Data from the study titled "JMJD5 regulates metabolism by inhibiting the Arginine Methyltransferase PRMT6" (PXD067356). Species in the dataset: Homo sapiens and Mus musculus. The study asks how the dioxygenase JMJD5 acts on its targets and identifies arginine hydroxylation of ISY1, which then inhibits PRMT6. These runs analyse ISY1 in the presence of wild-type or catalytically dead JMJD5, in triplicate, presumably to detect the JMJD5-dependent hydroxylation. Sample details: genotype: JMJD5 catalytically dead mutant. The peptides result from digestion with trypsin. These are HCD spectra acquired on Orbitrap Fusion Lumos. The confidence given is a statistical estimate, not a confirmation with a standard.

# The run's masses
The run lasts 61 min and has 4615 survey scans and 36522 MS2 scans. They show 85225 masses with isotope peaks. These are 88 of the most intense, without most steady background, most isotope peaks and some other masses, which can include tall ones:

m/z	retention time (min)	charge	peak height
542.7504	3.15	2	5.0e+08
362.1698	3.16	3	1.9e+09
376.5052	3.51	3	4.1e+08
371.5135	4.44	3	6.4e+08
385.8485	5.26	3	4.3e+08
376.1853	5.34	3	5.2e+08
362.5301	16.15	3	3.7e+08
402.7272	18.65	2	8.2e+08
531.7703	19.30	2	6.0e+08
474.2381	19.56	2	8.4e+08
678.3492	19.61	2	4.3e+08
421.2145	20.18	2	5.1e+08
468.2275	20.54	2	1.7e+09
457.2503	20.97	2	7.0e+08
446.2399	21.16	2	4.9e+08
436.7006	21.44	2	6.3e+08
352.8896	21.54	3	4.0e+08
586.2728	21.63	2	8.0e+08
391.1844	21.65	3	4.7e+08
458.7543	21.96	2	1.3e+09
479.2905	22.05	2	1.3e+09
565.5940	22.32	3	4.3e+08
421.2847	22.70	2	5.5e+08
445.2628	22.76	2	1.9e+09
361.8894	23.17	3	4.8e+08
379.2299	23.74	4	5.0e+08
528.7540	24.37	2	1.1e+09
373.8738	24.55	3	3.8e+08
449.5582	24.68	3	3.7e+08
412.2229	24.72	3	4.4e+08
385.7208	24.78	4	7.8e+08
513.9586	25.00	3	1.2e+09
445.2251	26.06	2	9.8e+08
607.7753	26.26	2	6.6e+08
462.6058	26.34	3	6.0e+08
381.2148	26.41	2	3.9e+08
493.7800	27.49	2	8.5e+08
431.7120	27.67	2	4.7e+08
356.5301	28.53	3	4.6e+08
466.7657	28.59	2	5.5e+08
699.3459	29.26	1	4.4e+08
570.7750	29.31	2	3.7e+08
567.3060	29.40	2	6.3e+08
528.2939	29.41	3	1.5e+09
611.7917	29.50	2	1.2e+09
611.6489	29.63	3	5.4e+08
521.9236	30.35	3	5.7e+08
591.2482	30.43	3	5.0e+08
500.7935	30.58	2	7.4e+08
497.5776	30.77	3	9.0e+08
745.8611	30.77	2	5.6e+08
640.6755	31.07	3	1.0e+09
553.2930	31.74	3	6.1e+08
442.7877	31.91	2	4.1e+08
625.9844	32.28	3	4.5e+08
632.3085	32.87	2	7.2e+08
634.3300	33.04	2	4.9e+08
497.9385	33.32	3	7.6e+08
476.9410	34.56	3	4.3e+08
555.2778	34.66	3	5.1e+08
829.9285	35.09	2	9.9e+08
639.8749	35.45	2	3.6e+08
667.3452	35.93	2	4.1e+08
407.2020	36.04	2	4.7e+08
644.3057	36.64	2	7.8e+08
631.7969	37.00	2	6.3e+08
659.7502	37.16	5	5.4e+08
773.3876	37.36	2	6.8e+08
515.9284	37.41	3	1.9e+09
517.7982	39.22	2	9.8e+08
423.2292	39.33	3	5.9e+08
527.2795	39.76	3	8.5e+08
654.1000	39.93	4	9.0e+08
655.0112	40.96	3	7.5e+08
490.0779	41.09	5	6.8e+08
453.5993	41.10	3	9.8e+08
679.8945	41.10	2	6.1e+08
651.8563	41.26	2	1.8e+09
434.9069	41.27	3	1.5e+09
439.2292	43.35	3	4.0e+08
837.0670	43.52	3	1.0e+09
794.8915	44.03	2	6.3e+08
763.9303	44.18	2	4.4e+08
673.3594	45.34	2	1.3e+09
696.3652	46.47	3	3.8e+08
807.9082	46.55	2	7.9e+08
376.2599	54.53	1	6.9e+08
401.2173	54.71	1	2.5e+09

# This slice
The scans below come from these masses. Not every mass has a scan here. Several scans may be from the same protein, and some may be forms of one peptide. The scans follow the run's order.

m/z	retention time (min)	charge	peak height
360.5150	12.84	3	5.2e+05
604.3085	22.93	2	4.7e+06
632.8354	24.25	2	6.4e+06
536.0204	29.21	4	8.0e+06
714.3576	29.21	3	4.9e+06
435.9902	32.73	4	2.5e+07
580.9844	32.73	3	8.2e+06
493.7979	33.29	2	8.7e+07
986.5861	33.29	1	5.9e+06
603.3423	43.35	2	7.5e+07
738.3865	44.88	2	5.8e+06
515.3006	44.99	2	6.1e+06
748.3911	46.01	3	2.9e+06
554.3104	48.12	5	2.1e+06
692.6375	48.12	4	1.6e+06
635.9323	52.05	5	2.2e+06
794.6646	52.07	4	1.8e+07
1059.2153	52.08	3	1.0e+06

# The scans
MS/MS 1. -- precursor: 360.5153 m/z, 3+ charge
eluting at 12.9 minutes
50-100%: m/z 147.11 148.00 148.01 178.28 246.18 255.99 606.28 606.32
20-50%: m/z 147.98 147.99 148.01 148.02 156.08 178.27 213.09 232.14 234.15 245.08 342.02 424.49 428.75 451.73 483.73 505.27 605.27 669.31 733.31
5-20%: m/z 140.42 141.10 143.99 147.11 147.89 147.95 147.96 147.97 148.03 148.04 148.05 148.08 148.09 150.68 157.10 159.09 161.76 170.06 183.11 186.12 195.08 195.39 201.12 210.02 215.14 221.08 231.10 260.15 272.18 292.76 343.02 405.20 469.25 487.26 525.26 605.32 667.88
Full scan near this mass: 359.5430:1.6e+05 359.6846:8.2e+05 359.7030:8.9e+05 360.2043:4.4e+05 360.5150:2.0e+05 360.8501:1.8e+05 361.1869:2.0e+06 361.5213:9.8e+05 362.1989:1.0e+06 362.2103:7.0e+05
ID: no confident match

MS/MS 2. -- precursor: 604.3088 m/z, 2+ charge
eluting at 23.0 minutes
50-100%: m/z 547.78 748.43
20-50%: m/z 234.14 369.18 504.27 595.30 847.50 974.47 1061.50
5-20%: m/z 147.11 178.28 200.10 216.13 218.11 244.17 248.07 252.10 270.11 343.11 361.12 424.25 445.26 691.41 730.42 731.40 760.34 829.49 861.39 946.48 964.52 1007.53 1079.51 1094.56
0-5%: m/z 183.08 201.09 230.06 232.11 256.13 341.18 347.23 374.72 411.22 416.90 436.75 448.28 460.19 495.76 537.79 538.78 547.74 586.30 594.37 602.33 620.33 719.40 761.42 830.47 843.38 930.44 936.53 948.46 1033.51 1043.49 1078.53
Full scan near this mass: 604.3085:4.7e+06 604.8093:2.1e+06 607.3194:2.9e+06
ID: [Acetyl]-ASC[Carbamidomethyl]VGSRTLSK (prob. 99%)
Matched peaks:
748.43 → y7
547.78 → y10²⁺
847.50 → y8
974.47 → b9
595.30 → prec-H2O²⁺
234.14 → y2
1061.50 → b10
504.27 → y9²⁺
343.11 → b3-H2O
1007.53 → y9
147.11 → y1
946.48 → a9
691.41 → y6
361.12 → b3
730.42 → y7-H2O
861.39 → b8
248.07 → internal SC[Carbamidomethyl]
731.40 → y7-NH3
1094.56 → y10
424.25 → y8²⁺
760.34 → b7
216.13 → y2-H2O
829.49 → y8-H2O
201.09 → b2
1033.51 → a10
347.23 → y3
448.28 → y4
830.47 → y8-NH3
460.19 → b4
1043.49 → b10-H2O
538.78 → y10-H2O²⁺
843.38 → b8-H2O
374.72 → y7²⁺
495.76 → y9-NH3²⁺
230.06 → internal SC[Carbamidomethyl]-H2O
183.08 → b2-H2O

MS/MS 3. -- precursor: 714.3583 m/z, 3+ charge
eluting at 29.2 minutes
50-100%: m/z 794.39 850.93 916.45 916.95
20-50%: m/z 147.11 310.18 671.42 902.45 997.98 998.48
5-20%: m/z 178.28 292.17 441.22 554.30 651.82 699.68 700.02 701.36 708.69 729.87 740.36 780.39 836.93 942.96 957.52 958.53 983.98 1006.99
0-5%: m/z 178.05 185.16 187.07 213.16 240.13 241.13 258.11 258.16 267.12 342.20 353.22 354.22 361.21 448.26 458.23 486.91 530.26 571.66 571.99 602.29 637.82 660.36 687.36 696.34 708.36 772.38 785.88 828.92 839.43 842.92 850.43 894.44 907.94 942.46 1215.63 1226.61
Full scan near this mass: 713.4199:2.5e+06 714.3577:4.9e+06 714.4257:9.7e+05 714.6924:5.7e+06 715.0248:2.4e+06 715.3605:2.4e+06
ID: TRMQNQRGSGSVVGELMYK (prob. 99%)
Matched peaks:
916.95 → b17²⁺ iso1
794.39 → b15²⁺
916.45 → b17²⁺
850.93 → b16²⁺
310.18 → y2
998.48 → b18²⁺ iso1
997.98 → b18²⁺
147.11 → y1
729.87 → b14²⁺
651.82 → b12²⁺
441.22 → y3
701.36 → b13²⁺
554.30 → y4
708.69 → prec-NH3³⁺
942.96 → y17²⁺ iso1
292.17 → y2-H2O
740.36 → y6
708.36 → prec-H2O³⁺
942.46 → y17²⁺
839.43 → y7
458.23 → b7²⁺
241.13 → b2-NH3
785.88 → b15-NH3²⁺
530.26 → b9²⁺
602.29 → b11²⁺
187.07 → internal GE
1226.61 → y12
907.94 → b17-NH3²⁺
258.16 → b2

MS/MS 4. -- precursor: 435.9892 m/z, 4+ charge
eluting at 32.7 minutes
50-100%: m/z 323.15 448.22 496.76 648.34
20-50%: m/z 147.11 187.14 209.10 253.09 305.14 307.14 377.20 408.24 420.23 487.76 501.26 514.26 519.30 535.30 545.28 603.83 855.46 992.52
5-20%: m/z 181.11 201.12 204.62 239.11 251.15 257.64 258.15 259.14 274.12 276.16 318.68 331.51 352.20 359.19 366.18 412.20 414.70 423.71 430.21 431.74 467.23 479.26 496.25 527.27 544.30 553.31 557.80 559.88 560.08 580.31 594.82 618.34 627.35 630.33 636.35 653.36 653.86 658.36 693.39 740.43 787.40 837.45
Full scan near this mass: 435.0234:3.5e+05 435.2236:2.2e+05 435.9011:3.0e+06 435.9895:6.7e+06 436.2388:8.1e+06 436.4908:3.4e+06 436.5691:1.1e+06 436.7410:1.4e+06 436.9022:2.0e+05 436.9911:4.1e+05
ID: HANIVTLHDIIHTEK (prob. 99%)
Matched peaks:
496.76 → y8²⁺
323.15 → b3
855.46 → y7
305.14 → b3-H2O
209.10 → b2
501.26 → b9²⁺
603.83 → y10²⁺
377.20 → y3
514.26 → y4
487.76 → y8-H2O²⁺
253.09 → internal HD
992.52 → y8
535.30 → b5
147.11 → y1
479.26 → internal LHDI
618.34 → b6-H2O
627.35 → y5
251.15 → internal LH
740.43 → y6
366.18 → internal LHD
496.25 → y4-H2O
553.31 → y9²⁺
331.51 → y8³⁺
557.80 → b10²⁺
201.12 → internal VT
352.20 → internal TLH
636.35 → b6
467.23 → internal TLHD
181.11 → a2
837.45 → y7-H2O
258.15 → y2-H2O
318.68 → b6²⁺
594.82 → y10-H2O²⁺
276.16 → y2
653.86 → y11²⁺ iso1
653.36 → y11²⁺
431.74 → prec-NH3⁴⁺
359.19 → y3-H2O
257.64 → y4²⁺
544.30 → y9-H2O²⁺
239.11 → internal HT

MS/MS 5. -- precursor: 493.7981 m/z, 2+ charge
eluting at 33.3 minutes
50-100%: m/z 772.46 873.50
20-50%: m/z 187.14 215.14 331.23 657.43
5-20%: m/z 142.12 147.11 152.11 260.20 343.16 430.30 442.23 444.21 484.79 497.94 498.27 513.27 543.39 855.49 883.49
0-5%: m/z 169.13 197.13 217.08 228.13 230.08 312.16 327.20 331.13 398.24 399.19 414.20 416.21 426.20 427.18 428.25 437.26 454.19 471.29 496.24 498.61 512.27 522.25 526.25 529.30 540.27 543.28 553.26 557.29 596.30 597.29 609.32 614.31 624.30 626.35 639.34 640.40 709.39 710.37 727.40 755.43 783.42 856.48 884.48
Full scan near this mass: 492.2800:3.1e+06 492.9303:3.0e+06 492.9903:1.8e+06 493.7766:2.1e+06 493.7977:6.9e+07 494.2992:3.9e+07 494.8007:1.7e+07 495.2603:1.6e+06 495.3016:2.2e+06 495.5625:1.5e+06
ID: LTDNLVALK (prob. 99%)
Matched peaks:
772.46 → y7
873.50 → y8
187.14 → a2
331.23 → y3
657.43 → y6
215.14 → b2
430.30 → y4
147.11 → y1
343.16 → internal DNL
543.39 → y5
260.20 → y2
444.21 → b4
855.49 → y8-H2O
442.23 → internal DNLV
484.79 → prec-H2O²⁺
230.08 → internal DN
755.43 → y7-NH3
437.26 → y8²⁺
856.48 → y8-NH3
710.37 → b7-NH3
727.40 → b7
197.13 → b2-H2O
312.16 → b3-H2O
331.13 → internal TDN
557.29 → b5
540.27 → b5-NH3
217.08 → internal TD
709.39 → b7-H2O
416.21 → a4
398.24 → internal NLVA
426.20 → b4-H2O
327.20 → internal NLV
427.18 → b4-NH3
428.25 → y8-H2O²⁺
639.34 → b6-NH3
228.13 → internal NL
529.30 → a5
640.40 → y6-NH3

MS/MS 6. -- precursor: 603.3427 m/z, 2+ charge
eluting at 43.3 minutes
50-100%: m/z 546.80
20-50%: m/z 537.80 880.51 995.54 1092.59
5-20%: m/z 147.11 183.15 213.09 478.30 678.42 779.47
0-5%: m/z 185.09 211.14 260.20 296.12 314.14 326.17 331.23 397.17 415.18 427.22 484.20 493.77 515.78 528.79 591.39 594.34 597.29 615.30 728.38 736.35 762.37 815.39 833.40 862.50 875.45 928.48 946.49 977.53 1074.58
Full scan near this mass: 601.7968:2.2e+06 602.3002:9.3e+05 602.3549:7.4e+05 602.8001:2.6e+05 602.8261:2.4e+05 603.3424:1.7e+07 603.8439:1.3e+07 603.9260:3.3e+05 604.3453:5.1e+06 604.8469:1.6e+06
ID: LPDTTSIFALK (prob. 99%)
Matched peaks:
546.80 → y10²⁺
995.54 → y9
880.51 → y8
537.80 → y10-H2O²⁺
1092.59 → y10
779.47 → y7
213.09 → internal PD
678.42 → y6
183.15 → a2
478.30 → y4
147.11 → y1
211.14 → b2
314.14 → internal PDT
594.34 → prec-H2O²⁺
260.20 → y2
331.23 → y3
185.09 → internal PD-CO
946.49 → b9
977.53 → y9-H2O
326.17 → b3
591.39 → y5
928.48 → b9-H2O
597.29 → b6-H2O
415.18 → internal PDTT
615.30 → b6
427.22 → b4
728.38 → b7
862.50 → y8-H2O
296.12 → internal PDT-H2O
875.45 → b8
1074.58 → y10-H2O

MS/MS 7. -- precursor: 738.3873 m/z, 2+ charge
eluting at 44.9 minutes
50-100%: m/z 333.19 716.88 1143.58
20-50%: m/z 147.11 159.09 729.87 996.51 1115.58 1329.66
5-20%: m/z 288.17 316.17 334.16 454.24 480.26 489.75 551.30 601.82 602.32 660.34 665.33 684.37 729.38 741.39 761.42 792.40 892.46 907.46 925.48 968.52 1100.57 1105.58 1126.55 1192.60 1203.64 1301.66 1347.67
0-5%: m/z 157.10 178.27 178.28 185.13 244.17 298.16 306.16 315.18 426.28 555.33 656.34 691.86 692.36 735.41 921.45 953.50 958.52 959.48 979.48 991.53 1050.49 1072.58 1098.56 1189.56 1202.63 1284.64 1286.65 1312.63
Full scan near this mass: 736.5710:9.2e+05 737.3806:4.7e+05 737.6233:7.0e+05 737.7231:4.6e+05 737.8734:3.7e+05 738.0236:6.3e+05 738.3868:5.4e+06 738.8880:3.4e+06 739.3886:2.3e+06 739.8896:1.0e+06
ID: [Carbamyl]-ILREEGPSAFWK (prob. 85%)
Matched peaks:
1143.58 → b10
333.19 → y2
996.51 → b9
159.09 → imm W
729.87 → prec-NH3²⁺
1329.66 → b11
1115.58 → a10
147.11 → y1
684.37 → b5
480.26 → y3
792.40 → y7
1301.66 → y11-H2O
968.52 → a9
489.75 → b9-H2O²⁺
1126.55 → b10-NH3
925.48 → b8
741.39 → b6
316.17 → y2-NH3
454.24 → b8-H2O²⁺
729.38 → prec-H2O²⁺
665.33 → b11²⁺
551.30 → y4
907.46 → b8-H2O
660.34 → y11²⁺
334.16 → internal FW
1050.49 → y9
426.28 → b3
315.18 → y2-H2O
1312.63 → b11-NH3
306.16 → internal FW-CO
979.48 → b9-NH3
921.45 → y8
1189.56 → y10-NH3
555.33 → b4
157.10 → b1

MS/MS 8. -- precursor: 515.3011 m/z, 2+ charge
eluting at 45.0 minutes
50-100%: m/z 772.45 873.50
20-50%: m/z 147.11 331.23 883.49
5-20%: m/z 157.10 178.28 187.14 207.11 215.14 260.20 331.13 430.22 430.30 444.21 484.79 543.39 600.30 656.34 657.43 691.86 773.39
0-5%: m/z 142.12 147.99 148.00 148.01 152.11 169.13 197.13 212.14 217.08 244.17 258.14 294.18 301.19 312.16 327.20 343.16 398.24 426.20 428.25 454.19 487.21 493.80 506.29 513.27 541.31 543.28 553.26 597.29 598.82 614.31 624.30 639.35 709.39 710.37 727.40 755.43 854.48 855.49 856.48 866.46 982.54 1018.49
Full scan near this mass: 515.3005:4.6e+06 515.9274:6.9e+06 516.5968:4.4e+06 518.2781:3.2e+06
Compared with scan 5, this peptide measures about 43.01 Da heavier. The peaks in common include scan 5's y1, y2, y3, y4, y5, y6, y7 and y8. Shifted by that mass: that scan's b2 to 258.14, b4 to 487.21, b5 to 600.30.
ID: [Carbamyl]-LTDNLVALK (prob. 85%)
Matched peaks:
873.50 → y8
772.45 → y7
331.23 → y3
883.49 → b8
147.11 → y1
657.43 → y6
430.30 → y4
157.10 → b1
260.20 → y2
543.39 → y5
600.30 → b5
444.21 → internal TDNL
331.13 → internal TDN
855.49 → y8-H2O
343.16 → internal DNL
487.21 → b4
856.48 → y8-NH3
258.14 → b2
506.29 → prec-H2O²⁺
755.43 → y7-NH3
217.08 → internal TD
866.46 → b8-NH3
327.20 → internal NLV
398.24 → internal NLVA
428.25 → y8-H2O²⁺

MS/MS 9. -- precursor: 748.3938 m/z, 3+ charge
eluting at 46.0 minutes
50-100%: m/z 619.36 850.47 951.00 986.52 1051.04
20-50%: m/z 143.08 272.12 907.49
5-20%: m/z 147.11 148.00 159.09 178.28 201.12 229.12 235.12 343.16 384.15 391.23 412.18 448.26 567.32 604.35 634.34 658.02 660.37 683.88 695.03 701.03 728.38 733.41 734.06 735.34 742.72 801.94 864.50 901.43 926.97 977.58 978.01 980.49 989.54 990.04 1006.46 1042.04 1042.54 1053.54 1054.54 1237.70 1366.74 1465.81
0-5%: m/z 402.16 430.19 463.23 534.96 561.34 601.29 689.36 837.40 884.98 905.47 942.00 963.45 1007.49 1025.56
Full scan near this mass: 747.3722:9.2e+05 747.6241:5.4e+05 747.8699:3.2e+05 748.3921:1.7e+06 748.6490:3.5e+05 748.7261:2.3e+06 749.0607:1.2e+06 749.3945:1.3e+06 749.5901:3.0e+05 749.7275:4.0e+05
ID: [Carbamyl]-VEASNPHVEPRFLYLGPFK (prob. 85%)
Matched peaks:
850.47 → y14²⁺
986.52 → y17²⁺
951.00 → y16²⁺
619.36 → y10²⁺
1051.04 → y18²⁺
272.12 → b2
907.49 → y15²⁺
143.08 → b1
801.94 → y13²⁺
1042.54 → y18-NH3²⁺
658.02 → y17³⁺
343.16 → b3
742.72 → prec-NH3³⁺
1237.70 → y10
448.26 → y4
733.41 → y12²⁺
683.88 → y11²⁺
701.03 → y18³⁺
1366.74 → y11
1006.46 → b9
229.12 → internal VE
147.11 → y1
1042.04 → y18-H2O²⁺
201.12 → internal VE-CO
978.01 → y17-NH3²⁺
391.23 → y3
1465.81 → y12
235.12 → internal PH
926.97 → b16²⁺
634.34 → y16³⁺
412.18 → b4-H2O
430.19 → b4
561.34 → y5
402.16 → internal EASN
463.23 → internal PHVE
942.00 → y16-H2O²⁺

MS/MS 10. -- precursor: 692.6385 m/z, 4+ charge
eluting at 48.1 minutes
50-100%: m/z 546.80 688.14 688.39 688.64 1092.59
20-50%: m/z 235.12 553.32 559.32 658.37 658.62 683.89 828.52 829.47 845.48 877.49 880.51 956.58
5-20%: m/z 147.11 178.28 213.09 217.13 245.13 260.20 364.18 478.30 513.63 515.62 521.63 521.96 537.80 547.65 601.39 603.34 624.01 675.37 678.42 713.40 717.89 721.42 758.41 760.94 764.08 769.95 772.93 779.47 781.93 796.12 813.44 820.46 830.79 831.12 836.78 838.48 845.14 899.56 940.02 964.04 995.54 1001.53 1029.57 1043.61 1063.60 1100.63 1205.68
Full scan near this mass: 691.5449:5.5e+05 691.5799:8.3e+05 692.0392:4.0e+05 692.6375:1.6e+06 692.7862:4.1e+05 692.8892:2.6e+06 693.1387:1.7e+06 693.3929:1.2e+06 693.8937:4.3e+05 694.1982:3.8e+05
Compared with scan 6, the neutral mass is about 1561.85 Da heavier. The peaks in common include that scan's y2, y4, y6, y7, y8, y9, y10 and y10²⁺.
ID: HPFFLSLGERIHKLPDTTSIFALK (prob. 99%)
Matched peaks:
688.39 → prec-NH3⁴⁺
1092.59 → y10
688.64 → prec-NH3⁴⁺ iso1
546.80 → y10²⁺
688.14 → prec-H2O⁴⁺
235.12 → b2
845.48 → y22³⁺ iso1
829.47 → b14-H2O²⁺
559.32 → b14³⁺
658.62 → y23⁴⁺ iso1
877.49 → y23³⁺
880.51 → y8
658.37 → y23⁴⁺
838.48 → b14²⁺
995.54 → y9
147.11 → y1
781.93 → b13²⁺
521.96 → b13³⁺ iso1
772.93 → b13-H2O²⁺
845.14 → y22³⁺
521.63 → b13³⁺
678.42 → y6
537.80 → y10-H2O²⁺
260.20 → y2
217.13 → internal PF-CO
779.47 → y7
478.30 → y4
364.18 → b3-H2O
245.13 → internal PF
213.09 → internal PD
1063.60 → y19²⁺
836.78 → b22³⁺
796.12 → y21³⁺
764.08 → b20³⁺
1205.68 → y11
717.89 → b12²⁺
603.34 → y11²⁺

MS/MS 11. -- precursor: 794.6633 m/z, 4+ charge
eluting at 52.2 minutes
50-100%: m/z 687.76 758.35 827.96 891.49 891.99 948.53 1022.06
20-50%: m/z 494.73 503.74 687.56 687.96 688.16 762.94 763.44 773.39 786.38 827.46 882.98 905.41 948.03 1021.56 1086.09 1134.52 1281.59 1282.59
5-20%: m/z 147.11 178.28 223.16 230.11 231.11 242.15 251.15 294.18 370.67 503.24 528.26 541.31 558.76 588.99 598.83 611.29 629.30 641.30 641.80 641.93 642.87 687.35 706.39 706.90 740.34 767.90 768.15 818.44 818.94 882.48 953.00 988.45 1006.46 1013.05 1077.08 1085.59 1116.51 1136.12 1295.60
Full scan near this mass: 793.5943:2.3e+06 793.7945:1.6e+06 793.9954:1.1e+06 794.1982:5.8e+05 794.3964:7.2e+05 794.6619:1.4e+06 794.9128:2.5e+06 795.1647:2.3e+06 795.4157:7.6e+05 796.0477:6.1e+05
ID: HLNYTEFTQFLQELQLEHARQAFALK (prob. 99%)
Matched peaks:
891.99 → y15²⁺ iso1
948.53 → y16²⁺ iso1
1022.06 → y17²⁺ iso1
891.49 → y15²⁺
758.35 → b6
827.96 → y14²⁺ iso1
948.03 → y16²⁺
905.41 → b7
1021.56 → y17²⁺
827.46 → y14²⁺
1134.52 → b9
882.98 → y15-NH3²⁺
763.44 → y13²⁺ iso1
494.73 → b8-H2O²⁺
503.74 → b8²⁺
762.94 → y13²⁺
1282.59 → b10 iso1
1086.09 → y18²⁺ iso1
1281.59 → b10
706.90 → y12²⁺ iso1
558.76 → b9-H2O²⁺
988.45 → b8-H2O
1006.46 → b8
706.39 → y12²⁺
230.11 → internal TQ
147.11 → y1
641.80 → b10²⁺ iso1
1077.08 → y18-NH3²⁺
251.15 → b2
1085.59 → y18²⁺
818.94 → y14-NH3²⁺
1116.51 → b9-H2O
629.30 → b5
740.34 → b6-H2O
528.26 → b4
1013.05 → y17-NH3²⁺
641.30 → b10²⁺
242.15 → internal LQ
1136.12 → y19²⁺
223.16 → a2
370.67 → b6-H2O²⁺
882.48 → y15-H2O²⁺
611.29 → b5-H2O

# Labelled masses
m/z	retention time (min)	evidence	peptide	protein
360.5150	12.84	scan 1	not assigned	-
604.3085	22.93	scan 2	[Acetyl]-ASC[Carbamidomethyl]VGSRTLSK	PTDSS1
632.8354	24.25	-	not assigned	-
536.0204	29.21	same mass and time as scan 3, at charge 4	TRMQNQRGSGSVVGELMYK	SLC25A12
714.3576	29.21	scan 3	TRMQNQRGSGSVVGELMYK	SLC25A12
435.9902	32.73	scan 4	HANIVTLHDIIHTEK	CDK16
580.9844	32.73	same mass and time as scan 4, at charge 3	HANIVTLHDIIHTEK	CDK16
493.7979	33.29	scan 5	LTDNLVALK	CDK16
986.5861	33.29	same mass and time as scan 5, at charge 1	LTDNLVALK	CDK16
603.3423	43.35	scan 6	LPDTTSIFALK	CDK16
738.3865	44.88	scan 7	[Carbamyl]-ILREEGPSAFWK	SLC25A12
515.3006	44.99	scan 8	[Carbamyl]-LTDNLVALK	CDK16
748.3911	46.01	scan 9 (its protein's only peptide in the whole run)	[Carbamyl]-VEASNPHVEPRFLYLGPFK	Cdh6 (rests on one peptide)
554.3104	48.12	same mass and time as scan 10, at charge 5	HPFFLSLGERIHKLPDTTSIFALK	CDK16
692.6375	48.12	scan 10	HPFFLSLGERIHKLPDTTSIFALK	CDK16
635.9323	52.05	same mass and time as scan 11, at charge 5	HLNYTEFTQFLQELQLEHARQAFALK	SLC25A12
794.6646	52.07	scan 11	HLNYTEFTQFLQELQLEHARQAFALK	SLC25A12
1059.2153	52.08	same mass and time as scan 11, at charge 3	HLNYTEFTQFLQELQLEHARQAFALK	SLC25A12

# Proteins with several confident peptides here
- Scans 3, 7 and 11: 3 peptides of Electrogenic aspartate/glutamate antiporter SLC25A12, mitochondrial (SLC25A12, O75746). These scans cover residues 144-169, 352-370 and 567-578 of its 678 residues.
- Scans 4, 5, 6, 8 and 10: 4 peptides of Cyclin-dependent kinase 16 (CDK16, Q00536). These scans cover residues 186-194, 220-234 and 443-466 of its 496 residues.